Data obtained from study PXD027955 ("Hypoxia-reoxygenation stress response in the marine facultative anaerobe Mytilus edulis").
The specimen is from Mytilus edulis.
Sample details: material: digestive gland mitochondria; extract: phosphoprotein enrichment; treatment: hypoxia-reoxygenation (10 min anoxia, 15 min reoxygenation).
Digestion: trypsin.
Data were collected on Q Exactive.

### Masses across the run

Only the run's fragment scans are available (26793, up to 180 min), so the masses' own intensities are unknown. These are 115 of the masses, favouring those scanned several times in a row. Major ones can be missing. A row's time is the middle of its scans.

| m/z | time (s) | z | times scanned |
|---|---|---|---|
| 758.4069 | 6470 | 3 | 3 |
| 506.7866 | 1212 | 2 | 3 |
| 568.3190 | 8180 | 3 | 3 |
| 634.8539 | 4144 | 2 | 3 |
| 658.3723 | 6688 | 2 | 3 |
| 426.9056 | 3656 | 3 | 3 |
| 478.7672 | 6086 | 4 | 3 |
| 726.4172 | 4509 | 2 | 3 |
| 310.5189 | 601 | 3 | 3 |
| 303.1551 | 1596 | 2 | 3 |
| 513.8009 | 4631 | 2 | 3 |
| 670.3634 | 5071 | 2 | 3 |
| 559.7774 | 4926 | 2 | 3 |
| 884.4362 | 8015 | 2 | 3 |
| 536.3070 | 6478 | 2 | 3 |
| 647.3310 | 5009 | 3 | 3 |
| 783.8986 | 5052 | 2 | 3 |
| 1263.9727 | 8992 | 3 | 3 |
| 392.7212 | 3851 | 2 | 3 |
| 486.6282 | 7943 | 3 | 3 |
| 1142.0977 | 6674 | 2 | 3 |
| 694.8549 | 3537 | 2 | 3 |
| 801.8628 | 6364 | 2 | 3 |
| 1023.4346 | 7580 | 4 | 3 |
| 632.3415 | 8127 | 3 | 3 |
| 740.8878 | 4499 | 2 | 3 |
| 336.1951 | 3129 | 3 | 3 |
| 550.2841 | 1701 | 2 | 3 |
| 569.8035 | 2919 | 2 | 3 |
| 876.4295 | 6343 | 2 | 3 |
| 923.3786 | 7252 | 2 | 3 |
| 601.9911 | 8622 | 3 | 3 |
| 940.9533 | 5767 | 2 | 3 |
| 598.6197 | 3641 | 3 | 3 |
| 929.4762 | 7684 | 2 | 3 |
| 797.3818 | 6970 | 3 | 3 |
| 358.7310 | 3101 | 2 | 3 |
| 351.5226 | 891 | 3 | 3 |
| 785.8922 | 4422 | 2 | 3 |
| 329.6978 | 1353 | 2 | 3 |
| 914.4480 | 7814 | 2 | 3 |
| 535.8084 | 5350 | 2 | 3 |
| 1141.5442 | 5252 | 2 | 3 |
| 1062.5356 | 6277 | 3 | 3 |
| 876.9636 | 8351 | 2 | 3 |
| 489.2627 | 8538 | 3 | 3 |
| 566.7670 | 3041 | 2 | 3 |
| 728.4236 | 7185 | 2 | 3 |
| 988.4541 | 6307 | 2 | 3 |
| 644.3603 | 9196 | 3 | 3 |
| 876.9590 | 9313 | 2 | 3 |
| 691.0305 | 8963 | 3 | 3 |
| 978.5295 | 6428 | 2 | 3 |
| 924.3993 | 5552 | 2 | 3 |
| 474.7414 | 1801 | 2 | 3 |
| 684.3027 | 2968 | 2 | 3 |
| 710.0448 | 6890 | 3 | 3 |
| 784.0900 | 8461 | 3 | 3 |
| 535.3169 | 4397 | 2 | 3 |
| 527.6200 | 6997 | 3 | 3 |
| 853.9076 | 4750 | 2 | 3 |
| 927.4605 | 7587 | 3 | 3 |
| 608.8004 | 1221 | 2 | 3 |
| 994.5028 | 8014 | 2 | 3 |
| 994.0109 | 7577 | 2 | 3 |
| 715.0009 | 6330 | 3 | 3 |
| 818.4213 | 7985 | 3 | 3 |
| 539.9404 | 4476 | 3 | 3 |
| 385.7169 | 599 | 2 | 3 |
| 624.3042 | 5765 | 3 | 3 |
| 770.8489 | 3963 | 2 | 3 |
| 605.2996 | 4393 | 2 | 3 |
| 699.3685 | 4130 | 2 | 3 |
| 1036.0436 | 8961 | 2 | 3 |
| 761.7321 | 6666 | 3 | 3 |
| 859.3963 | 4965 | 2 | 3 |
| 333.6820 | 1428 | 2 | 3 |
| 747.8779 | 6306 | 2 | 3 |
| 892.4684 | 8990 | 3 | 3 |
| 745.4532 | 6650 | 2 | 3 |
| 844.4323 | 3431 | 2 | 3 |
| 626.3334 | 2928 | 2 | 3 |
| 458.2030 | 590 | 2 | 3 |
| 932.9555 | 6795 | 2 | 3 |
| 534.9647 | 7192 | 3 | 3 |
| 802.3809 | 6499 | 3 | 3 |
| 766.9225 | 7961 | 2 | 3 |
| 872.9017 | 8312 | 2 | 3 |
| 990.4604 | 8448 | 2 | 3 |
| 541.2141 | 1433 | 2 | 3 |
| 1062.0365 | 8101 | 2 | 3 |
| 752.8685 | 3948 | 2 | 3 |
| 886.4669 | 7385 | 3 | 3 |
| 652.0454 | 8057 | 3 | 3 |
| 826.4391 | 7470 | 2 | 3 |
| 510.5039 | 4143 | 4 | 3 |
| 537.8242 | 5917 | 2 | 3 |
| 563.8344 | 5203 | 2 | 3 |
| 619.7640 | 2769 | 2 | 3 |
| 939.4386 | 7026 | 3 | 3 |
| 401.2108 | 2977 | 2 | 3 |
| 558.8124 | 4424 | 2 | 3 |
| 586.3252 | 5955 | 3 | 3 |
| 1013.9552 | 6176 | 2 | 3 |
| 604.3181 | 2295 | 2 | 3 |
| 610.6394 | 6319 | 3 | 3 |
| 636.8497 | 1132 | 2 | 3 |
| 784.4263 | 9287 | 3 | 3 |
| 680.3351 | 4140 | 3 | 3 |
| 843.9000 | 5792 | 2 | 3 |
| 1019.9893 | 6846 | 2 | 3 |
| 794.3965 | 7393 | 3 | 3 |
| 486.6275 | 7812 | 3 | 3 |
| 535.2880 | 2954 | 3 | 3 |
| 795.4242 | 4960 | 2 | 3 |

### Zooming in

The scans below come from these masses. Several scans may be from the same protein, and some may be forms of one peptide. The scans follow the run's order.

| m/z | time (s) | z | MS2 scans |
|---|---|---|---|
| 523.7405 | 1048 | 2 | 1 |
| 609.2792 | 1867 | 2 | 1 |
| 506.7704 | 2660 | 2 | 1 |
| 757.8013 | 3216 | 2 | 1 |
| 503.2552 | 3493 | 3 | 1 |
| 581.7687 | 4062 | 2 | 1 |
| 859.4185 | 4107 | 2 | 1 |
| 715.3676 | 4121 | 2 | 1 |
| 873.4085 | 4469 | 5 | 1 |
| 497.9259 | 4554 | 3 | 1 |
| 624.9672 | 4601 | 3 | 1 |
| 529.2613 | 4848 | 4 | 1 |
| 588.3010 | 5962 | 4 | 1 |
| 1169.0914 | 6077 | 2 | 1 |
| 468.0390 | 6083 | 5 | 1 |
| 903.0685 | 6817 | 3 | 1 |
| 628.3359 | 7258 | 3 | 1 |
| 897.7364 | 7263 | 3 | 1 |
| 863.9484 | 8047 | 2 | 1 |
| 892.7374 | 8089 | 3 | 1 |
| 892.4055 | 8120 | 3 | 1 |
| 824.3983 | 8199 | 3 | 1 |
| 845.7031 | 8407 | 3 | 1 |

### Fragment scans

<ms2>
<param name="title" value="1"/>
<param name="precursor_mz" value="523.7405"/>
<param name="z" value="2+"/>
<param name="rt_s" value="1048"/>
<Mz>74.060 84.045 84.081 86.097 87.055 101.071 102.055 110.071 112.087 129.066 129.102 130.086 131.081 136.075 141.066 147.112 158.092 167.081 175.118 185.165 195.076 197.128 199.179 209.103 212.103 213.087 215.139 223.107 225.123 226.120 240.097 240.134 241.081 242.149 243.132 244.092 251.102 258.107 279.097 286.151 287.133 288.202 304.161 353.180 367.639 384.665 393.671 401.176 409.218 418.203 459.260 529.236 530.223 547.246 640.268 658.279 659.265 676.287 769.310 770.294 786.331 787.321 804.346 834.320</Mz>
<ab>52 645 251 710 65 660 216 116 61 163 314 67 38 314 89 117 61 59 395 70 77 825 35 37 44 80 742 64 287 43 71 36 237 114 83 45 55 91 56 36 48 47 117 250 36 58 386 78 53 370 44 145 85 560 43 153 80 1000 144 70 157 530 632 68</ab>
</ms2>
Peak labels: 175.12 is y1 | 304.16 is y2 | 418.20 is y3 | 547.25 is y4 | 676.29 is y5 | 804.35 is y6 | 243.13 is b2 | 158.09 is y1-NH3 | 286.15 is y2-H2O | 287.13 is y2-NH3 | 401.18 is y3-NH3 | 529.24 is y4-H2O | 530.22 is y4-NH3 | 658.28 is y5-H2O | 659.27 is y5-NH3 | 786.33 is y6-H2O | 787.32 is y6-NH3 | 393.67 is y6-H2O²⁺ | 225.12 is b2-H2O | 353.18 is b3-H2O | 102.06 is a1 | 215.14 is a2 | 240.10 is internal QE-H2O | 242.15 is internal LQ | 244.09 is internal EN | 258.11 is internal QE | 84.05 is imm(E-H2O) | 86.10 is imm(L/I) | 87.06 is imm(N) | 101.07 is imm(Q) | 112.09 is imm(R-NH3)
Hits:
1) ELQEENER - 99%
Protein: Kinesin motor domain-containing protein (MEDL_16488, A0A8S3R416)

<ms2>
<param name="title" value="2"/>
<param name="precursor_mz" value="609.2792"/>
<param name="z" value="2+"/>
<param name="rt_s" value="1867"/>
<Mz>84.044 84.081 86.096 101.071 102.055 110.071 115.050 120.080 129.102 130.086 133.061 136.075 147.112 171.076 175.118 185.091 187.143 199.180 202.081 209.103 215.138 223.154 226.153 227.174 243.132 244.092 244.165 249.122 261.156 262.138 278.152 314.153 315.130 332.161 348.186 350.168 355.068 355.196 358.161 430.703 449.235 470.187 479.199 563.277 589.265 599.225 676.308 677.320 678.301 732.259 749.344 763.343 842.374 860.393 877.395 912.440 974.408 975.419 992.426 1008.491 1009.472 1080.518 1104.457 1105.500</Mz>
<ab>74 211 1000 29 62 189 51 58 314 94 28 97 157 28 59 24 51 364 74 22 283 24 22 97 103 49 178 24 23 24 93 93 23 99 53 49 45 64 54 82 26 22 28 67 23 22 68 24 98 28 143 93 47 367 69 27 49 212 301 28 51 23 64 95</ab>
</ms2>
Peak labels: 147.11 is y1 | 244.17 is y2 | 676.31 is y6 | 763.34 is y7 | 860.39 is y8 | 430.70 is y8²⁺ | 975.42 is y9 | 1104.46 is y10 | 243.13 is b2 | 358.16 is b3 | 974.41 is b9 | 129.10 is y1-H2O | 130.09 is y1-NH3 | 226.15 is y2-H2O | 355.20 is y3-H2O | 842.37 is y8-H2O | 215.14 is a2 | 185.09 is internal PS | 84.04 is imm(E-H2O) | 84.08 is imm(K-NH3) | 86.10 is imm(L/I) | 102.06 is imm(E)
Hits:
1) IEDPSSTDEPK - 99%
Protein: Kinesin motor domain-containing protein (MEDL_16488, A0A8S3R416)
Apparently also in the isolation window: LLDQADNTSNK, 2+, precursor 609.80. Ions: 227.17 is b2 | 261.16 is y2 | 348.19 is y3 | 449.24 is y4 | 563.28 is y5 | 678.30 is y6 | 749.34 is y7 | 877.40 is y8 | 992.43 is y9 | 1105.50 is y10

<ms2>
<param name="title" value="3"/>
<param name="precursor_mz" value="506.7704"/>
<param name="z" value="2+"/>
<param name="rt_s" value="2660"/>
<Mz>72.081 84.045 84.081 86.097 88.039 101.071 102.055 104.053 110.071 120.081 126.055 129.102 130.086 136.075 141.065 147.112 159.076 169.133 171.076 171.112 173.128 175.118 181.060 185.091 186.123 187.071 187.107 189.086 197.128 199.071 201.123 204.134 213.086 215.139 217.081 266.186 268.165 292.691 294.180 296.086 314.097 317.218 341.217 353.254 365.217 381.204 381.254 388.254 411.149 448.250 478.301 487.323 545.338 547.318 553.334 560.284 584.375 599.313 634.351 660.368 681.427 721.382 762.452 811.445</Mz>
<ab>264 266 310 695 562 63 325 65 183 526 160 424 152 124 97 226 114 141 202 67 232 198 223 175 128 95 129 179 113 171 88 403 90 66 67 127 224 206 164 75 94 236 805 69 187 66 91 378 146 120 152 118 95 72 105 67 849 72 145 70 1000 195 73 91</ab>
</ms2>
Peak labels: 147.11 is y1 | 204.13 is y2 | 317.22 is y3 | 388.25 is y4 | 487.32 is y5 | 584.38 is y6 | 292.69 is y6²⁺ | 681.43 is y7 | 341.22 is y7²⁺ | 217.08 is b2 | 129.10 is y1-H2O | 130.09 is y1-NH3 | 186.12 is y2-H2O | 187.11 is y2-NH3 | 199.07 is b2-H2O | 314.10 is b3-H2O | 411.15 is b4-H2O | 102.06 is a1 | 189.09 is a2 | 169.13 is internal PV-CO | 171.11 is internal VA | 185.09 is internal DP-CO | 197.13 is internal PV | 213.09 is internal DP | 268.17 is internal PVA | 294.18 is internal PPV | 365.22 is internal PPVA | 478.30 is internal PPVAL | 72.08 is imm(V) | 84.05 is imm(E-H2O) | 84.08 is imm(K-NH3) | 86.10 is imm(L/I) | 88.04 is imm(D)
Hits:
1) ESDPPVALGK - 99%
Protein: Protein disulfide-isomerase (MEDL_18638, A0A8S3RB33)

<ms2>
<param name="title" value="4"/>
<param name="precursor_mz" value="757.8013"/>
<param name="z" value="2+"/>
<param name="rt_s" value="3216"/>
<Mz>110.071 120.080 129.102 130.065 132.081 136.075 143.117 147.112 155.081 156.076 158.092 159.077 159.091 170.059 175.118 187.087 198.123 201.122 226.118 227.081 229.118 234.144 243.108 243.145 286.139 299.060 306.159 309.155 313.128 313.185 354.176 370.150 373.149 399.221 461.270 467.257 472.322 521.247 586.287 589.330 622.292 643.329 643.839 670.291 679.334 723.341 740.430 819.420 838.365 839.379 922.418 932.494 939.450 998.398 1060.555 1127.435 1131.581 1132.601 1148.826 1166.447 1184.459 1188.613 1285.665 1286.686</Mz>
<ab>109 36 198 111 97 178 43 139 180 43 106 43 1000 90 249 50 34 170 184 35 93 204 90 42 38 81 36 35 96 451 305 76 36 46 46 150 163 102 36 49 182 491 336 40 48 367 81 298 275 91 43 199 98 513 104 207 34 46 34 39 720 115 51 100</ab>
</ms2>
Peak labels: 175.12 is y1 | 306.16 is y2 | 521.25 is y4 | 622.29 is y5 | 723.34 is y6 | 838.37 is y7 | 998.40 is y8 | 1127.44 is y9 | 1184.46 is y10 | 158.09 is y1-NH3 | 1166.45 is y10-H2O | 313.13 is b3-H2O | 370.15 is b4-H2O | 373.15 is internal WGE | 159.09 is imm(W)
Hits:
1) GSWGEC[+57.0215]DTTTNMR - 99%
Protein: PTN (MEDL_67929, A0A8S3VQP2)

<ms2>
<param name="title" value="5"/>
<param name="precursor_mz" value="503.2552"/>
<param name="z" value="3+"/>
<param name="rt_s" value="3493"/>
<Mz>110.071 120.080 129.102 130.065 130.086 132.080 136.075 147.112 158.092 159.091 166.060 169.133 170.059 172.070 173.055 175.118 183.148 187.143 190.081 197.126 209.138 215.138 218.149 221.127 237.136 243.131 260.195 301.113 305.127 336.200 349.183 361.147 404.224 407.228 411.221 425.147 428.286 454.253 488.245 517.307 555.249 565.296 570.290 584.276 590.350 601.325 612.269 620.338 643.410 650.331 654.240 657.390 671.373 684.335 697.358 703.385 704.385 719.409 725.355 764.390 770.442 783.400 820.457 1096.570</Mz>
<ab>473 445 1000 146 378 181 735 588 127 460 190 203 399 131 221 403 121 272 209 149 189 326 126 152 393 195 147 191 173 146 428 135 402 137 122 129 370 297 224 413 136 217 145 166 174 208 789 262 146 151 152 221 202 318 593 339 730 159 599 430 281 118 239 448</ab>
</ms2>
Peak labels: 147.11 is y1 | 260.20 is y2 | 407.23 is y3 | 570.29 is y4 | 684.34 is y5 | 783.40 is y6 | 555.25 is b5 | 612.27 is b6 | 725.36 is b7 | 129.10 is y1-H2O | 130.09 is y1-NH3 | 620.34 is y5-CH4SO | 719.41 is y6-CH4SO | 584.28 is a6 | 697.36 is a7 | 425.15 is internal NYM[+15.9949] | 136.08 is imm(Y)
Hits:
1) GPRDEGIVNYM[+15.9949]IK - 99%
Protein: Protein disulfide-isomerase (MEDL_18638, A0A8S3RB33)

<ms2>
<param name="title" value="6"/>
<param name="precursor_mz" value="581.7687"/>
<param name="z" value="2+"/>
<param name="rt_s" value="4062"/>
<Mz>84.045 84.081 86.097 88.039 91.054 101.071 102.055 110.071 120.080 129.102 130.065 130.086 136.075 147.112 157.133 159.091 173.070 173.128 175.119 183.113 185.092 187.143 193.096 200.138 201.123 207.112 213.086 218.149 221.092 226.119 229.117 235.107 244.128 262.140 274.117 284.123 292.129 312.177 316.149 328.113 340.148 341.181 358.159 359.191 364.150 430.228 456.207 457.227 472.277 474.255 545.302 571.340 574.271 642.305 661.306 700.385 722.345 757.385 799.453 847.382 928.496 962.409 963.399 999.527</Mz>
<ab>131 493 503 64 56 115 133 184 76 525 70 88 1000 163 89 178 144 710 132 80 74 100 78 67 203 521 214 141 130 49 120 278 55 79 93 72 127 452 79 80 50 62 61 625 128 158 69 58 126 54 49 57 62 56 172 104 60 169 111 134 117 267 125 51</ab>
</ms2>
Peak labels: 175.12 is y1 | 312.18 is y2 | 574.27 is y4 | 661.31 is y5 | 847.38 is y6 | 962.41 is y7 | 201.12 is b2 | 316.15 is b3 | 183.11 is b2-H2O | 173.13 is a2 | 88.04 is imm(D) | 110.07 is imm(H) | 120.08 is imm(F) | 159.09 is imm(W)
Hits:
1) TVDWSFDHR - 99%
Protein: Protein disulfide-isomerase (MEDL_18638, A0A8S3RB33)

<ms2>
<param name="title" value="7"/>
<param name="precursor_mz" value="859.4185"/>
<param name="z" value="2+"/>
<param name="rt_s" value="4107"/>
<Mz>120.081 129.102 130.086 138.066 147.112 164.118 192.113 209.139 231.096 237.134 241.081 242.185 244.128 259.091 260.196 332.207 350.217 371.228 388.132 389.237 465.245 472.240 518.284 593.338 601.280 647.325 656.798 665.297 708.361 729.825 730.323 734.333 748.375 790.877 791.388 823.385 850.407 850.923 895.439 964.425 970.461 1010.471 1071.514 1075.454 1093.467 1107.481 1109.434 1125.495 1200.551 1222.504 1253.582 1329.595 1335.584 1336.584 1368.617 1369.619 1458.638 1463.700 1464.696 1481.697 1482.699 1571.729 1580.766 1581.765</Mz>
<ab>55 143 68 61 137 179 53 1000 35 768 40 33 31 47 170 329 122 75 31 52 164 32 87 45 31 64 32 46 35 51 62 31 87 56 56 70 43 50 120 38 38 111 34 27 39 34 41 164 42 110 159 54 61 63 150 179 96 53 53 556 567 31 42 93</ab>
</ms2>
Peak labels: 147.11 is y1 | 260.20 is y2 | 389.24 is y3 | 518.28 is y4 | 647.33 is y5 | 748.38 is y6 | 895.44 is y7 | 1010.47 is y8 | 1125.50 is y9 | 1253.58 is y10 | 1368.62 is y11 | 1481.70 is y12 | 1580.77 is y13 | 790.88 is y13²⁺ | 237.13 is b2 | 350.22 is b3 | 465.25 is b4 | 593.34 is b5 | 708.36 is b6 | 823.39 is b7 | 970.46 is b8 | 1071.51 is b9 | 1200.55 is b10 | 1329.60 is b11 | 665.30 is b11²⁺ | 1458.64 is b12 | 729.83 is b12²⁺ | 1571.73 is b13 | 129.10 is y1-H2O | 130.09 is y1-NH3 | 242.19 is y2-H2O | 371.23 is y3-H2O | 1107.48 is y9-H2O | 1463.70 is y12-H2O | 1464.70 is y12-NH3 | 332.21 is b3-H2O | 656.80 is b11-NH3²⁺ | 209.14 is a2 | 850.41 is prec-H2O²⁺ | 231.10 is internal TE | 241.08 is internal EE-H2O | 244.13 is internal DK | 259.09 is internal EE | 388.13 is internal EEE | 472.24 is internal LDKD | 120.08 is imm(F) | 730.32 is b12²⁺ M+1 | 1369.62 is y11 M+1 | 1482.70 is y12 M+1
Hits:
1) HVLDKDDFTEEELK - 99%
Protein: Protein disulfide-isomerase (MEDL_18638, A0A8S3RB33)

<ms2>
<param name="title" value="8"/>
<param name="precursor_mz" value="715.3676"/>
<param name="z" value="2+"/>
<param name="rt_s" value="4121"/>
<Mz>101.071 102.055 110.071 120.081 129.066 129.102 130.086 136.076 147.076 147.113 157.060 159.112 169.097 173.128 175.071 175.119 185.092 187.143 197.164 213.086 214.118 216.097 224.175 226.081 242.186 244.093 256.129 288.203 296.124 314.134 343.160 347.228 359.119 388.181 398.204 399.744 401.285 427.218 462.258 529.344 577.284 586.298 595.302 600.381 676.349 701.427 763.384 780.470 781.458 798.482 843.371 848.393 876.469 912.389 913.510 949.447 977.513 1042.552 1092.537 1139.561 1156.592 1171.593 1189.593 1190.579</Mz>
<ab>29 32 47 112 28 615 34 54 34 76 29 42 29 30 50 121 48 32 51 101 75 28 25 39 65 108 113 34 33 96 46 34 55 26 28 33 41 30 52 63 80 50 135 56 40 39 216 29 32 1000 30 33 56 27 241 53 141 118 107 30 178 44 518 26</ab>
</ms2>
Peak labels: 175.12 is y1 | 288.20 is y2 | 401.29 is y3 | 529.34 is y4 | 600.38 is y5 | 701.43 is y6 | 798.48 is y7 | 399.74 is y7²⁺ | 913.51 is y8 | 1042.55 is y9 | 1156.59 is y10 | 175.07 is b2 | 388.18 is b4 | 780.47 is y7-H2O | 781.46 is y7-NH3 | 1139.56 is y10-NH3 | 157.06 is b2-H2O | 256.13 is b3-H2O | 147.08 is a2 | 296.12 is internal DPT-H2O | 314.13 is internal DPT | 343.16 is internal VNE | 359.12 is internal NED | 398.20 is internal PTAQ | 101.07 is imm(Q) | 102.06 is imm(E)
Hits:
1) SSVNEDPTAQLIR - 99%
Protein: Kinesin motor domain-containing protein (MEDL_16488, A0A8S3R416)

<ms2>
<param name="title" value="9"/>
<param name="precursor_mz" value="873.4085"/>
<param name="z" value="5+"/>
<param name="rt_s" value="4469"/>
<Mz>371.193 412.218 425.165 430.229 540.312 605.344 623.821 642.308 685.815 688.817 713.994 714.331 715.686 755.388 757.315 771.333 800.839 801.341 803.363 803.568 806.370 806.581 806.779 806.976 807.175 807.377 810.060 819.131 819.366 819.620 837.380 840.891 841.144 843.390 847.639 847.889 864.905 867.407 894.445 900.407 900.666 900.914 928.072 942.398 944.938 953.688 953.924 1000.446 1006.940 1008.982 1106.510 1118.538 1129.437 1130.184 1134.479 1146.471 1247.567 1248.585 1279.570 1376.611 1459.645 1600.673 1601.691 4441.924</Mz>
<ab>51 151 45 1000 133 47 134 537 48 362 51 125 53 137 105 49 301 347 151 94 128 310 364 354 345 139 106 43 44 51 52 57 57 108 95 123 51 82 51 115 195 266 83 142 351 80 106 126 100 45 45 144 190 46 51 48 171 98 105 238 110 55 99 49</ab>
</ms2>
Peak labels: none made
Hits: no peptide assigned

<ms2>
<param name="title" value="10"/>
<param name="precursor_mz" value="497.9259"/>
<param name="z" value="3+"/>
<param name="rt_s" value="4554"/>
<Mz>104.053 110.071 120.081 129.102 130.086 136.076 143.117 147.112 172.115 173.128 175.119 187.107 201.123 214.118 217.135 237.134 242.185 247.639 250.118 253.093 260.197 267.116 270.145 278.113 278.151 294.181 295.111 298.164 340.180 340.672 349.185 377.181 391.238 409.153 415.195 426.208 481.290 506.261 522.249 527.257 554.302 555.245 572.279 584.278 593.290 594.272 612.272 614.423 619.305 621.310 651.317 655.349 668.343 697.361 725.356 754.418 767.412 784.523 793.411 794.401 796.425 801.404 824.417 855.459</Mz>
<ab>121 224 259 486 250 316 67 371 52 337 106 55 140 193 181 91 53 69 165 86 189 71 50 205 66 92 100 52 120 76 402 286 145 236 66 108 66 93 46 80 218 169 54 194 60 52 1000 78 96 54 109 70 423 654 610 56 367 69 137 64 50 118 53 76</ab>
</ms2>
Relative to scan 5, this peptide measures about 15.99 Da lighter. Recurring here: that scan's b5, b6, b7, y1 and y2. Shifted by that mass: that scan's y3 to 391.24, y4 to 554.30, y5 to 668.34, y6 to 767.41.
Peak labels: 147.11 is y1 | 260.20 is y2 | 391.24 is y3 | 554.30 is y4 | 668.34 is y5 | 767.41 is y6 | 426.21 is b4 | 555.25 is b5 | 612.27 is b6 | 725.36 is b7 | 824.42 is b8 | 129.10 is y1-H2O | 130.09 is y1-NH3 | 242.19 is y2-H2O | 651.32 is y5-NH3 | 527.26 is a5 | 584.28 is a6 | 697.36 is a7 | 796.43 is a8 | 214.12 is internal VN | 250.12 is internal NY-CO | 267.12 is internal YM-CO | 278.11 is internal NY | 295.11 is internal YM | 377.18 is internal VNY | 409.15 is internal NYM | 104.05 is imm(M) | 136.08 is imm(Y)
Hits:
1) GPRDEGIVNYMIK - 99%
Protein: Protein disulfide-isomerase (MEDL_18638, A0A8S3RB33)

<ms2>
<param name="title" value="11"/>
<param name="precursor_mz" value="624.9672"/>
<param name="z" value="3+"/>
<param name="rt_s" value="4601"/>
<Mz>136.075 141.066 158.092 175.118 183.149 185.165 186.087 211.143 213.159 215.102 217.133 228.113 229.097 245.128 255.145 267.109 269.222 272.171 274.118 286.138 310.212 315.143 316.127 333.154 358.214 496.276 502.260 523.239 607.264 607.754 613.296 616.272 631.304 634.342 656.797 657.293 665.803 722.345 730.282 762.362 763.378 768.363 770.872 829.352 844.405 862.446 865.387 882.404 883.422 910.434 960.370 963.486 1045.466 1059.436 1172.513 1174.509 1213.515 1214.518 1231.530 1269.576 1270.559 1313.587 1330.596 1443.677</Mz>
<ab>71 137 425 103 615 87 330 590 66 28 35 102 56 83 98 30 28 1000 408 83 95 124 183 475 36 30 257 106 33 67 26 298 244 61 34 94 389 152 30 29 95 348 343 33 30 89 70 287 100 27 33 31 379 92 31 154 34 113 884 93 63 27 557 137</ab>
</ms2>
Peak labels: 175.12 is y1 | 272.17 is y2 | 502.26 is y4 | 631.30 is y5 | 768.36 is y6 | 882.40 is y7 | 1045.47 is y8 | 523.24 is y8²⁺ | 1174.51 is y9 | 1231.53 is y10 | 616.27 is y10²⁺ | 1330.60 is y11 | 665.80 is y11²⁺ | 1443.68 is y12 | 722.35 is y12²⁺ | 770.87 is y13²⁺ | 844.41 is y14²⁺ | 186.09 is b2 | 333.15 is b3 | 255.15 is y2-NH3 | 613.30 is y5-H2O | 1213.52 is y10-H2O | 607.26 is y10-H2O²⁺ | 607.75 is y10-NH3²⁺ | 656.80 is y11-H2O²⁺ | 657.29 is y11-NH3²⁺ | 762.36 is y13-NH3²⁺ | 315.14 is b3-H2O | 316.13 is b3-NH3 | 158.09 is a2 | 183.15 is internal PL-CO | 185.17 is internal LV-CO | 211.14 is internal PL | 213.16 is internal LV | 217.13 is internal FP-CO | 245.13 is internal FP | 267.11 is internal HE | 286.14 is internal VGE | 310.21 is internal PLV | 358.21 is internal FPL | 496.28 is internal PLVGE | 136.08 is imm(Y)
Hits:
1) NAFPLVGEYNHETEPR - 99%
Protein: Protein disulfide-isomerase (MEDL_18638, A0A8S3RB33)

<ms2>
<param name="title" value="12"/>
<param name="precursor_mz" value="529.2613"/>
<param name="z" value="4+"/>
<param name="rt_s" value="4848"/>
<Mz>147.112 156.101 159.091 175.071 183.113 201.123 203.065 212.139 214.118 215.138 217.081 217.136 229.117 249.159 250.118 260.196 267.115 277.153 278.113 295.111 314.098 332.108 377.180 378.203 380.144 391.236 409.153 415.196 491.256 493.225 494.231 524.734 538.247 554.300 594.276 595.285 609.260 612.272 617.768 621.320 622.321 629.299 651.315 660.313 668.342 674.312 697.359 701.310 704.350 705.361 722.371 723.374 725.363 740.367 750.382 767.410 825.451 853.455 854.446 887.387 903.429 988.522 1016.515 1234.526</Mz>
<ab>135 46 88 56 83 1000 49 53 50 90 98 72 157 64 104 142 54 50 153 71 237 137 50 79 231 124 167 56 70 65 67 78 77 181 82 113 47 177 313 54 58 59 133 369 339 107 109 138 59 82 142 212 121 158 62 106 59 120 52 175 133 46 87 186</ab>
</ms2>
Relative to scan 10, this peptide measures about 622.26 Da heavier. The peaks in common include scan 10's y1, y2, y3, y4, y5 and y6. Moved by the same mass: that scan's b6 to 1234.53 (b11 here).
Peak labels: 147.11 is y1 | 260.20 is y2 | 391.24 is y3 | 554.30 is y4 | 668.34 is y5 | 767.41 is y6 | 203.07 is b2 | 332.11 is b3 | 524.73 is b9²⁺ | 1234.53 is b11 | 617.77 is b11²⁺ | 674.31 is b12²⁺ | 651.32 is y5-NH3 | 750.38 is y6-NH3 | 314.10 is b3-H2O | 609.26 is b11-NH3²⁺ | 175.07 is a2 | 377.18 is internal VNY | 380.14 is internal SEY | 409.15 is internal NYM
Hits:
1) DSEYKGPRDEGIVNYMIK - 99%
Protein: Protein disulfide-isomerase (MEDL_18638, A0A8S3RB33)

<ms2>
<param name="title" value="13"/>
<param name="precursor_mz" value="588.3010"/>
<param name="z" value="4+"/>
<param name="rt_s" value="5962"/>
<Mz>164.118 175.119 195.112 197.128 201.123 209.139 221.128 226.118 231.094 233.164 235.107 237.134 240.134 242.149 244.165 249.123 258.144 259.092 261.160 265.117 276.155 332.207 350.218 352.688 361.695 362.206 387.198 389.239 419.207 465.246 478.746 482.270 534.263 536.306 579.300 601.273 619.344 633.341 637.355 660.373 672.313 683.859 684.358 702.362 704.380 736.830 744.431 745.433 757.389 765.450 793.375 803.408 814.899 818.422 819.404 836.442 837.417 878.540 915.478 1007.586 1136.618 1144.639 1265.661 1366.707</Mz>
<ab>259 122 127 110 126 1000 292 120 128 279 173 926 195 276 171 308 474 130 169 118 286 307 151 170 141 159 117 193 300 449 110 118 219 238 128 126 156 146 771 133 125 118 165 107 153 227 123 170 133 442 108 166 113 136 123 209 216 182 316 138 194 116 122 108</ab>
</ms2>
Peak labels: none made
Hits: unassigned

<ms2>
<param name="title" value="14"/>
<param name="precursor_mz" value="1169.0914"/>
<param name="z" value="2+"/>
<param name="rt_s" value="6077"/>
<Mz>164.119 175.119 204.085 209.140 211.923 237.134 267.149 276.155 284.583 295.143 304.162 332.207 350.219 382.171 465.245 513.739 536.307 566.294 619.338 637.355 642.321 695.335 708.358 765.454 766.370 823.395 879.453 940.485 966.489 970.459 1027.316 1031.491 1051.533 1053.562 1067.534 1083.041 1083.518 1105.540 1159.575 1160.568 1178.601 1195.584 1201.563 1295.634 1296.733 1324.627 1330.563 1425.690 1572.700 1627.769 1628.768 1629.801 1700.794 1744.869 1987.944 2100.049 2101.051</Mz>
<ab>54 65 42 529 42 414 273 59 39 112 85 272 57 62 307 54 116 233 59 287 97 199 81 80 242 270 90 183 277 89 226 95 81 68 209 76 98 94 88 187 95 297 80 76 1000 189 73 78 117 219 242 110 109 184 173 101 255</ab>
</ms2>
Peak labels: 276.16 is y2 | 536.31 is y4 | 637.36 is y5 | 765.45 is y6 | 2100.05 is y17 | 237.13 is b2 | 350.22 is b3 | 465.25 is b4 | 823.40 is b7 | 970.46 is b8 | 619.34 is y5-H2O | 332.21 is b3-H2O | 209.14 is a2 | 1159.58 is prec-H2O²⁺ | 2101.05 is y17 M+1
Hits:
1) HVLDKDDFTEEELKTFIEK isolated at M+1 - 99%
Protein: Protein disulfide-isomerase (MEDL_18638, A0A8S3RB33)

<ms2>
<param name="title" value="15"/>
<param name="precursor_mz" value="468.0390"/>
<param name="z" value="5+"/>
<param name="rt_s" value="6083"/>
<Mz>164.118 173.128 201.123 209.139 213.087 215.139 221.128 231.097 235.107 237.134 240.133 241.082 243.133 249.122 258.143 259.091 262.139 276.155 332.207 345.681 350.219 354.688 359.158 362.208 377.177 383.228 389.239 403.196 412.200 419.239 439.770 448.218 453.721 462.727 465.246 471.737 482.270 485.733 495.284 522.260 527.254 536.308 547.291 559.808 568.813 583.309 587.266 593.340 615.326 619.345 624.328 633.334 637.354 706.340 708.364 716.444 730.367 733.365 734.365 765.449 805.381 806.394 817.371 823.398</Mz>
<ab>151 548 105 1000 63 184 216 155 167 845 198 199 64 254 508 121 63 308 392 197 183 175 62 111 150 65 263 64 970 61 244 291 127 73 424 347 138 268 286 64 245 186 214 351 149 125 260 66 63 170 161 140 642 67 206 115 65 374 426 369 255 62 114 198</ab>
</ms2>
Compared with scan 7, the neutral mass is about 618.34 Da heavier. Shared peaks include that scan's b2, b3, b4, b5, b6 and b7. Moved by the same mass: that scan's y1 to 765.45 (y6 here).
Peak labels: 276.16 is y2 | 389.24 is y3 | 536.31 is y4 | 637.35 is y5 | 765.45 is y6 | 383.23 is y6²⁺ | 439.77 is y7²⁺ | 568.81 is y9²⁺ | 633.33 is y10²⁺ | 237.13 is b2 | 350.22 is b3 | 465.25 is b4 | 593.34 is b5 | 708.36 is b6 | 354.69 is b6²⁺ | 823.40 is b7 | 412.20 is b7²⁺ | 485.73 is b8²⁺ | 258.14 is y2-H2O | 619.35 is y5-H2O | 495.28 is y8-H2O²⁺ | 559.81 is y9-H2O²⁺ | 624.33 is y10-H2O²⁺ | 806.39 is y13-NH3²⁺ | 332.21 is b3-H2O | 345.68 is b6-H2O²⁺ | 805.38 is b7-H2O | 403.20 is b7-H2O²⁺ | 527.25 is b9-H2O²⁺ | 209.14 is a2 | 213.09 is internal TE-H2O | 215.14 is internal EL-CO | 221.13 is internal FT-CO | 231.10 is internal TE | 241.08 is internal EE-H2O | 243.13 is internal EL | 249.12 is internal FT | 259.09 is internal EE | 359.16 is internal DKD | 362.21 is internal TFI
Hits:
1) HVLDKDDFTEEELKTFIEK - 99%
Protein: Protein disulfide-isomerase (MEDL_18638, A0A8S3RB33)

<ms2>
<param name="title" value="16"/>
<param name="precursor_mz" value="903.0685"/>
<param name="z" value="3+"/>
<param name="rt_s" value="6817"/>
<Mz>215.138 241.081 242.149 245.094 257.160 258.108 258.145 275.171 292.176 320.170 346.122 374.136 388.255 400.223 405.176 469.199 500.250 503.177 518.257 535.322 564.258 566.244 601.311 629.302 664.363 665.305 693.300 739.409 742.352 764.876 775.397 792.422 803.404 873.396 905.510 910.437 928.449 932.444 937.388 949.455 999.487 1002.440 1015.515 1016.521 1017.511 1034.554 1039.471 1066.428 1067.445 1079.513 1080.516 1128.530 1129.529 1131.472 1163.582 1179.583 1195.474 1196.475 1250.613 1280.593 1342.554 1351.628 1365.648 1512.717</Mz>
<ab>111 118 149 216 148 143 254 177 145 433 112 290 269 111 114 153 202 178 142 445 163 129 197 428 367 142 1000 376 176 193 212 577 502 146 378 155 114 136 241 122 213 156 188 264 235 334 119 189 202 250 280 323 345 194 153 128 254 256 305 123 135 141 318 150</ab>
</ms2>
Peak labels: 275.17 is y2 | 388.26 is y3 | 535.32 is y4 | 664.36 is y5 | 792.42 is y6 | 905.51 is y7 | 1034.55 is y8 | 1163.58 is y9 | 1250.61 is y10 | 1365.65 is y11 | 1512.72 is y12 | 320.17 is b2 | 564.26 is b4 | 693.30 is b5 | 937.39 is b7 | 469.20 is b7²⁺ | 1066.43 is b8 | 1195.47 is b9 | 1342.55 is b10 | 257.16 is y2-H2O | 258.15 is y2-NH3 | 775.40 is y6-NH3 | 1017.51 is y8-NH3 | 629.30 is b5-CH4SO | 1131.47 is b9-CH4SO | 292.18 is a2 | 665.31 is a5 | 242.15 is internal IQ | 245.09 is internal PM[+15.9949] | 258.11 is internal QE | 346.12 is internal SEE | 374.14 is internal PM[+15.9949]E | 405.18 is internal QEF | 503.18 is internal EPM[+15.9949]E | 518.26 is internal IQEF | 1196.48 is b9 M+1
Hits:
1) RYPM[+15.9949]EPM[+15.9949]EEFDSEEIQEFLQK - 99%
Protein: Protein disulfide-isomerase (MEDL_18638, A0A8S3RB33)
Apparently also in the isolation window: AYHEQLSVAEITNAVFEPANQM[+15.9949]VK, 3+, precursor 902.45. Ions: 742.35 is b6 | 803.40 is y7 | 928.45 is b8 | 932.44 is y8 | 999.49 is b9 | 1079.51 is y9 | 1128.53 is b10

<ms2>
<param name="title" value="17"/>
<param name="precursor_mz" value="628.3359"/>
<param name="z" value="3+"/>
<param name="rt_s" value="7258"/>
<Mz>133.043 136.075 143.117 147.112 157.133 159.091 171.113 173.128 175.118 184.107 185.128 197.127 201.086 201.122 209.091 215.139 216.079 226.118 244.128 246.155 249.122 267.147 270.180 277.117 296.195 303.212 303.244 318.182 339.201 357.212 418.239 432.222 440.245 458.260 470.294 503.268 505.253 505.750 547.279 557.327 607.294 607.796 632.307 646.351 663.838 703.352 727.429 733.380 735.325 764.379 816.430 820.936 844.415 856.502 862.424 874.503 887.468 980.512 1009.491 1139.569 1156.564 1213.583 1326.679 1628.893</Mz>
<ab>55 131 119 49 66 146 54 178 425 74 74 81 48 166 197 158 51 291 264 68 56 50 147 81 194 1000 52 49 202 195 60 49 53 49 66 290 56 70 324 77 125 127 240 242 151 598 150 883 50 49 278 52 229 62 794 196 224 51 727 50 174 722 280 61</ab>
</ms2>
Peak labels: 175.12 is y1 | 303.21 is y2 | 418.24 is y3 | 547.28 is y4 | 646.35 is y5 | 733.38 is y6 | 862.42 is y7 | 1009.49 is y8 | 505.25 is y8²⁺ | 1156.56 is y9 | 1213.58 is y10 | 607.29 is y10²⁺ | 1326.68 is y11 | 663.84 is y11²⁺ | 244.13 is b2 | 357.21 is b3 | 458.26 is b4 | 557.33 is b5 | 727.43 is b7 | 874.50 is b8 | 844.42 is y7-H2O | 226.12 is b2-H2O | 339.20 is b3-H2O | 440.25 is b4-H2O | 143.12 is internal IG-CO | 171.11 is internal IG | 173.13 is internal TV-CO | 197.13 is internal LT-H2O | 201.12 is internal TV | 215.14 is internal LT | 249.12 is internal FE-CO | 270.18 is internal VIG | 277.12 is internal FE | 318.18 is internal IGF | 505.75 is y8²⁺ M+1 | 607.80 is y10²⁺ M+1
Hits:
1) DKLTVIGFFESVEDKR - 99%
Protein: Protein disulfide-isomerase (MEDL_18638, A0A8S3RB33)

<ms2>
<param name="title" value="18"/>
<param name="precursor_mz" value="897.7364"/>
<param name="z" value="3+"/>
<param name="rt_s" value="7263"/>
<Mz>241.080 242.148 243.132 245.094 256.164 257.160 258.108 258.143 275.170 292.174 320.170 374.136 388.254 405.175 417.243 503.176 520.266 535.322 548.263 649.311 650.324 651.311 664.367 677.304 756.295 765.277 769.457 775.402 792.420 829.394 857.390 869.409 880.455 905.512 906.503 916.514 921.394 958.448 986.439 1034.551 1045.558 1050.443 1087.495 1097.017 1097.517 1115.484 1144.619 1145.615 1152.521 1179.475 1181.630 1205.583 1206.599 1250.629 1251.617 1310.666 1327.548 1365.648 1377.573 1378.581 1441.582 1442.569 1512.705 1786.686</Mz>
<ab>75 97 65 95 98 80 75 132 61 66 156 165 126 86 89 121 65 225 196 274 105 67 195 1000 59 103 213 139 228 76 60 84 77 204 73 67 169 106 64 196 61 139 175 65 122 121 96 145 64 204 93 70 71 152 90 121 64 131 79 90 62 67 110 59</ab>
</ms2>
Against scan 16, this peptide measures about 16.00 Da lighter. The peaks in common include that scan's y4, y5, y6, y7, y8, y10, y11 and y12. Moved by the same mass: scan 16's b4 to 548.26, b5 to 677.30, b7 to 921.39, b8 to 1050.44, b9 to 1179.48.
Peak labels: 275.17 is y2 | 388.25 is y3 | 535.32 is y4 | 664.37 is y5 | 792.42 is y6 | 905.51 is y7 | 1034.55 is y8 | 1250.63 is y10 | 1365.65 is y11 | 1512.71 is y12 | 320.17 is b2 | 548.26 is b4 | 677.30 is b5 | 921.39 is b7 | 1050.44 is b8 | 1179.48 is b9 | 1441.58 is b11 | 1786.69 is b14 | 257.16 is y2-H2O | 258.14 is y2-NH3 | 775.40 is y6-NH3 | 857.39 is b7-CH4SO | 986.44 is b8-CH4SO | 1115.48 is b9-CH4SO | 1377.57 is b11-CH4SO | 756.30 is b12-NH3²⁺ | 292.17 is a2 | 520.27 is a4 | 649.31 is a5 | 242.15 is internal IQ | 243.13 is internal EI | 245.09 is internal PM[+15.9949] | 258.11 is internal QE | 374.14 is internal EPM[+15.9949] | 405.18 is internal QEF | 503.18 is internal EPM[+15.9949]E | 765.28 is internal PM[+15.9949]EEFD | 1378.58 is b11-CH4SO M+1
Hits:
1) RYPMEPM[+15.9949]EEFDSEEIQEFLQK - 99%
Protein: Protein disulfide-isomerase (MEDL_18638, A0A8S3RB33)

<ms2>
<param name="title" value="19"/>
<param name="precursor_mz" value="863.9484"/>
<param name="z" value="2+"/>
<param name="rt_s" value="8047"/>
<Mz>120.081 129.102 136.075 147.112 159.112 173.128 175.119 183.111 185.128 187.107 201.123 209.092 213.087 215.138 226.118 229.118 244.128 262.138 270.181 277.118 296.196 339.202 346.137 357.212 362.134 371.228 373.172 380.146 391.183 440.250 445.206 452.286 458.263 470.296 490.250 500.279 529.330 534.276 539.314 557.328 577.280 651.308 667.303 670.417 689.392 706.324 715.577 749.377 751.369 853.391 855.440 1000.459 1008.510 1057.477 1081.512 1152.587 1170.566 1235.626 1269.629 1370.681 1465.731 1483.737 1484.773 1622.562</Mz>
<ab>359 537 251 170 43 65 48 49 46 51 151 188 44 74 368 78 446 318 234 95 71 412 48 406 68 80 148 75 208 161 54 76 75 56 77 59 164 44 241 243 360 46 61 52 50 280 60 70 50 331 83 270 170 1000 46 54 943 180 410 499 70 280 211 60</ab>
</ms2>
Against scan 17, this peptide measures about 156.10 Da lighter. Recurring here: scan 17's b2, b3, b4 and b5. Shifted by that mass: that scan's y2 to 147.11 (y1 here), y3 to 262.14 (y2 here), y4 to 391.18 (y3 here), y5 to 490.25 (y4 here), y6 to 577.28 (y5 here).
Peak labels: 147.11 is y1 | 262.14 is y2 | 391.18 is y3 | 490.25 is y4 | 577.28 is y5 | 706.32 is y6 | 853.39 is y7 | 1000.46 is y8 | 1057.48 is y9 | 1170.57 is y10 | 1269.63 is y11 | 1370.68 is y12 | 244.13 is b2 | 357.21 is b3 | 458.26 is b4 | 557.33 is b5 | 670.42 is b6 | 129.10 is y1-H2O | 373.17 is y3-H2O | 226.12 is b2-H2O | 339.20 is b3-H2O | 440.25 is b4-H2O | 539.31 is b5-H2O | 529.33 is a5 | 855.44 is prec-NH3²⁺ | 159.11 is internal SV-CO | 173.13 is internal TV-CO | 183.11 is internal TV-H2O | 187.11 is internal SV | 201.12 is internal TV | 215.14 is internal LT | 229.12 is internal VE | 270.18 is internal VIG | 277.12 is internal FE | 371.23 is internal TVIG | 120.08 is imm(F)
Hits:
1) DKLTVIGFFESVEDK - 99%
Protein: Protein disulfide-isomerase (MEDL_18638, A0A8S3RB33)

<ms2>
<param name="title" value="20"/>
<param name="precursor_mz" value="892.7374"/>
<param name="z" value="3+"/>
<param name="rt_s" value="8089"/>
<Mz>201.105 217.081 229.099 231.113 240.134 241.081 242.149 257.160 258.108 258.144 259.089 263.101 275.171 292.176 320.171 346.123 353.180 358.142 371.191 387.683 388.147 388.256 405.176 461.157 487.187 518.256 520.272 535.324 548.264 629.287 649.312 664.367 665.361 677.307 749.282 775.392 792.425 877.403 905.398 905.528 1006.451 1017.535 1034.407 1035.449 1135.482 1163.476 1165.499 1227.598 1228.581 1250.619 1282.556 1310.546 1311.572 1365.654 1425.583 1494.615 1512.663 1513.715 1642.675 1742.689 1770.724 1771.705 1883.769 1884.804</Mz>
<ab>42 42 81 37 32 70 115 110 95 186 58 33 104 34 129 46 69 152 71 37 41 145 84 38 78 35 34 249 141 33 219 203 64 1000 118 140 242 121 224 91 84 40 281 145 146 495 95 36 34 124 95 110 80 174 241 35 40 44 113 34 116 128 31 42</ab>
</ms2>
Peak labels: 275.17 is y2 | 388.26 is y3 | 535.32 is y4 | 664.37 is y5 | 792.43 is y6 | 1250.62 is y10 | 1365.65 is y11 | 320.17 is b2 | 548.26 is b4 | 677.31 is b5 | 387.68 is b6²⁺ | 905.40 is b7 | 1163.48 is b9 | 1310.55 is b10 | 1425.58 is b11 | 1770.72 is b14 | 1883.77 is b15 | 257.16 is y2-H2O | 258.14 is y2-NH3 | 775.39 is y6-NH3 | 1017.54 is y8-NH3 | 877.40 is y14-NH3²⁺ | 1884.80 is y15-NH3 | 1494.62 is b12-H2O | 1135.48 is b18-H2O²⁺ | 292.18 is a2 | 520.27 is a4 | 649.31 is a5 | 1282.56 is a10 | 1742.69 is a14 | 201.11 is internal PM-CO | 217.08 is internal SE | 229.10 is internal PM | 242.15 is internal IQ | 258.11 is internal QE | 263.10 is internal FD | 346.12 is internal SEE | 353.18 is internal EIQ-H2O | 358.14 is internal PME | 371.19 is internal EIQ | 405.18 is internal QEF | 487.19 is internal EPME | 518.26 is internal IQEF | 749.28 is internal PMEEFD
Hits:
1) RYPMEPMEEFDSEEIQEFLQK isolated at M+1 - 99%
Protein: Protein disulfide-isomerase (MEDL_18638, A0A8S3RB33)

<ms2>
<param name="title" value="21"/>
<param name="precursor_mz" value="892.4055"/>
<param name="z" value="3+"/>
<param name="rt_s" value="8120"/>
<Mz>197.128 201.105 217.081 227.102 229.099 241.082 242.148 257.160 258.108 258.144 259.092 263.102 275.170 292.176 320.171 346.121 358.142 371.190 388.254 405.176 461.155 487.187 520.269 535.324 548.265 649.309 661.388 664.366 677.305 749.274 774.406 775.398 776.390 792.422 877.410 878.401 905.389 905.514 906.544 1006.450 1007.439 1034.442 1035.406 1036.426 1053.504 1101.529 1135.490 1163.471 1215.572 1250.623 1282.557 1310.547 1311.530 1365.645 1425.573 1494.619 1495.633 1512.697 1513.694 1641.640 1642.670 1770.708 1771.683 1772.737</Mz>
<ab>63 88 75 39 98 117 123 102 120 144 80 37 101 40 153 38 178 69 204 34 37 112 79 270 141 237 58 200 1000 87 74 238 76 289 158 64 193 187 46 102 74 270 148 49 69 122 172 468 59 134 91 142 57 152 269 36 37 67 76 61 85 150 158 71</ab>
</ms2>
Relative to scan 18, the neutral mass is about 15.99 Da lighter. The peaks in common include that scan's y3, y4, y5, y6, y7, y10, y11 and y12. Shifted by that mass: scan 18's b7 to 905.39, b8 to 1034.44, b9 to 1163.47, b11 to 1425.57, b14 to 1770.71.
Peak labels: 275.17 is y2 | 388.25 is y3 | 535.32 is y4 | 664.37 is y5 | 792.42 is y6 | 905.51 is y7 | 1250.62 is y10 | 1365.65 is y11 | 1512.70 is y12 | 320.17 is b2 | 548.27 is b4 | 677.31 is b5 | 905.39 is b7 | 1034.44 is b8 | 1163.47 is b9 | 1310.55 is b10 | 1425.57 is b11 | 1641.64 is b13 | 1770.71 is b14 | 257.16 is y2-H2O | 258.14 is y2-NH3 | 774.41 is y6-H2O | 775.40 is y6-NH3 | 1494.62 is b12-H2O | 1135.49 is b18-H2O²⁺ | 292.18 is a2 | 520.27 is a4 | 649.31 is a5 | 1006.45 is a8 | 1282.56 is a10 | 201.11 is internal PM-CO | 217.08 is internal SE | 227.10 is internal EP | 229.10 is internal PM | 241.08 is internal EE-H2O | 242.15 is internal IQ | 258.11 is internal QE | 259.09 is internal EE | 263.10 is internal FD | 346.12 is internal SEE | 358.14 is internal PME | 371.19 is internal EIQ | 405.18 is internal QEF | 487.19 is internal EPME | 749.27 is internal PMEEFD | 1495.63 is b12-H2O M+1 | 1513.69 is y12 M+1
Hits:
1) RYPMEPMEEFDSEEIQEFLQK - 99%
Protein: Protein disulfide-isomerase (MEDL_18638, A0A8S3RB33)

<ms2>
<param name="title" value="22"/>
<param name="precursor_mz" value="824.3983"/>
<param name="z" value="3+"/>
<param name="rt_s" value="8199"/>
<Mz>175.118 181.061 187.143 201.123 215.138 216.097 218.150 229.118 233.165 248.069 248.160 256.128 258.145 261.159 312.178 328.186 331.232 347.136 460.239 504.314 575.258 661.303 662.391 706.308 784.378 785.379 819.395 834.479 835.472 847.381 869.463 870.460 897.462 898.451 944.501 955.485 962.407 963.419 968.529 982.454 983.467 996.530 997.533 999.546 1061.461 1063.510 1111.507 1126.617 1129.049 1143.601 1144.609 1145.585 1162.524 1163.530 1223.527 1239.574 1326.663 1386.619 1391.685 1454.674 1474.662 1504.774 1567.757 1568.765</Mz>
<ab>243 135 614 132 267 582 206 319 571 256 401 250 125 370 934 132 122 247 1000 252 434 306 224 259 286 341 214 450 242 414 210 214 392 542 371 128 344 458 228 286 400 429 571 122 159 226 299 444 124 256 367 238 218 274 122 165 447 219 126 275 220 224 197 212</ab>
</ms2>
Peak labels: 175.12 is y1 | 312.18 is y2 | 661.30 is y5 | 847.38 is y6 | 962.41 is y7 | 1162.52 is y9 | 784.38 is b6 | 897.46 is b7 | 996.53 is b8 | 1143.60 is b9 | 869.46 is a7 | 968.53 is a8 | 785.38 is b6 M+1 | 870.46 is a7 M+1 | 963.42 is y7 M+1 | 997.53 is b8 M+1 | 1144.61 is b9 M+1 | 1163.53 is y9 M+1
Hits:
1) EQRPLC[+57.0215]LVFYTVDWSFDHR isolated at M+3 - 99%
Protein: Protein disulfide-isomerase (MEDL_18638, A0A8S3RB33)

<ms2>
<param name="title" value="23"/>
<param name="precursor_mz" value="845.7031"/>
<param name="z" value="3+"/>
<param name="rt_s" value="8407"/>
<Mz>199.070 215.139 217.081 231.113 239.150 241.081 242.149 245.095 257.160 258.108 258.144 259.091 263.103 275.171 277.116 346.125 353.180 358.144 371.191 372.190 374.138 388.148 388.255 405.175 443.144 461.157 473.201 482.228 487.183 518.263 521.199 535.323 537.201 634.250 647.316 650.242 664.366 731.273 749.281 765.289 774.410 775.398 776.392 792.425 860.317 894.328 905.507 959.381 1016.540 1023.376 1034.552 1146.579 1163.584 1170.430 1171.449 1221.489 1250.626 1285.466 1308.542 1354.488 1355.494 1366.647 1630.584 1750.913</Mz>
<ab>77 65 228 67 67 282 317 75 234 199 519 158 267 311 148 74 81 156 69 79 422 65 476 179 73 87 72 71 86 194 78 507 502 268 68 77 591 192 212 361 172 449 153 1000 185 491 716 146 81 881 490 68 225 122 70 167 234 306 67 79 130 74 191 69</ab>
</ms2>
Compared with scan 18, this peptide measures about 156.10 Da lighter. The peaks in common include scan 18's y2, y3, y4, y5, y6, y7, y8 and y10. Moved by the same mass: that scan's b7 to 765.29 (b6 here), b8 to 894.33 (b7 here), b9 to 1023.38 (b8 here), b11 to 1285.47 (b10 here), b14 to 1630.58 (b13 here).
Peak labels: 275.17 is y2 | 388.26 is y3 | 535.32 is y4 | 664.37 is y5 | 792.43 is y6 | 905.51 is y7 | 1034.55 is y8 | 1163.58 is y9 | 1250.63 is y10 | 537.20 is b4 | 634.25 is b5 | 765.29 is b6 | 894.33 is b7 | 1023.38 is b8 | 1170.43 is b9 | 1285.47 is b10 | 1630.58 is b13 | 257.16 is y2-H2O | 258.14 is y2-NH3 | 774.41 is y6-H2O | 775.40 is y6-NH3 | 1016.54 is y8-H2O | 1146.58 is y9-NH3 | 473.20 is b4-CH4SO | 959.38 is b8-CH4SO | 1354.49 is b11-H2O | 199.07 is internal SE-H2O | 217.08 is internal SE | 241.08 is internal EE-H2O | 242.15 is internal IQ | 245.10 is internal PM[+15.9949] | 258.11 is internal QE | 259.09 is internal EE | 263.10 is internal FD | 277.12 is internal EF | 346.13 is internal SEE | 353.18 is internal EIQ-H2O | 358.14 is internal EPM | 371.19 is internal EIQ | 374.14 is internal PM[+15.9949]E | 405.18 is internal QEF | 487.18 is internal EPME | 518.26 is internal IQEF | 731.27 is internal PM[+15.9949]EPME | 749.28 is internal PMEEFD | 1355.49 is b11-H2O M+1
Hits:
1) YPM[+15.9949]EPMEEFDSEEIQEFLQK - 90%
Protein: Protein disulfide-isomerase (MEDL_18638, A0A8S3RB33)

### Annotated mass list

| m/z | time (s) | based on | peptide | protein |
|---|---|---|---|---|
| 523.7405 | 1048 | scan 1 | ELQEENER | Kinesin motor domain-containing protein (A0A8S3R416) |
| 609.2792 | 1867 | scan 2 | IEDPSSTDEPK | Kinesin motor domain-containing protein (A0A8S3R416) |
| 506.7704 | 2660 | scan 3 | ESDPPVALGK | Protein disulfide-isomerase (A0A8S3RB33) |
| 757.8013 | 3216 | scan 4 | GSWGEC[+57.0215]DTTTNMR | PTN (A0A8S3VQP2) |
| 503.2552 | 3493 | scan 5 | GPRDEGIVNYM[+15.9949]IK | Protein disulfide-isomerase (A0A8S3RB33) |
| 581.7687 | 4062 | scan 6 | TVDWSFDHR | Protein disulfide-isomerase (A0A8S3RB33) |
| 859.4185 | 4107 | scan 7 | HVLDKDDFTEEELK | Protein disulfide-isomerase (A0A8S3RB33) |
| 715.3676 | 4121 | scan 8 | SSVNEDPTAQLIR | Kinesin motor domain-containing protein (A0A8S3R416) |
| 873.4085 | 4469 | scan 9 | unassigned | - |
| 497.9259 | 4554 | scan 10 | GPRDEGIVNYMIK | Protein disulfide-isomerase (A0A8S3RB33) |
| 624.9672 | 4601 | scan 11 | NAFPLVGEYNHETEPR | Protein disulfide-isomerase (A0A8S3RB33) |
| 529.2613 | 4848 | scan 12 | DSEYKGPRDEGIVNYMIK | Protein disulfide-isomerase (A0A8S3RB33) |
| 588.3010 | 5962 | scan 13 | unassigned | - |
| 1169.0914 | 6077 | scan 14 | HVLDKDDFTEEELKTFIEK isolated at M+1 | Protein disulfide-isomerase (A0A8S3RB33) |
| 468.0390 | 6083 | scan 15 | HVLDKDDFTEEELKTFIEK | Protein disulfide-isomerase (A0A8S3RB33) |
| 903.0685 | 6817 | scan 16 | RYPM[+15.9949]EPM[+15.9949]EEFDSEEIQEFLQK | Protein disulfide-isomerase (A0A8S3RB33) |
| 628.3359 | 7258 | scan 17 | DKLTVIGFFESVEDKR | Protein disulfide-isomerase (A0A8S3RB33) |
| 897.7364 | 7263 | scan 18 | RYPMEPM[+15.9949]EEFDSEEIQEFLQK | Protein disulfide-isomerase (A0A8S3RB33) |
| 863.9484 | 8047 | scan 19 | DKLTVIGFFESVEDK | Protein disulfide-isomerase (A0A8S3RB33) |
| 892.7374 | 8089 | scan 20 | RYPMEPMEEFDSEEIQEFLQK isolated at M+1 | Protein disulfide-isomerase (A0A8S3RB33) |
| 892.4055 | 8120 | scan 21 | RYPMEPMEEFDSEEIQEFLQK | Protein disulfide-isomerase (A0A8S3RB33) |
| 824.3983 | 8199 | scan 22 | EQRPLC[+57.0215]LVFYTVDWSFDHR isolated at M+3 | Protein disulfide-isomerase (A0A8S3RB33) |
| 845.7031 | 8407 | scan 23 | YPM[+15.9949]EPMEEFDSEEIQEFLQK | Protein disulfide-isomerase (A0A8S3RB33) |

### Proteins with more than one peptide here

- Scans 1, 2 and 8: 3 peptides of Kinesin motor domain-containing protein (MEDL_16488, A0A8S3R416). These scans cover residues 8-18 and 335-355 of its 372 residues.
- Scans 3, 5, 6, 7, 10, 11, 12, 14, 15, 16, 17, 18, 19, 20, 21, 22 and 23: 12 peptides of Protein disulfide-isomerase (MEDL_18638, A0A8S3RB33). These scans cover residues 86-95, 239-256, 278-293, 346-380, 383-401 and 458-478 of its 617 residues.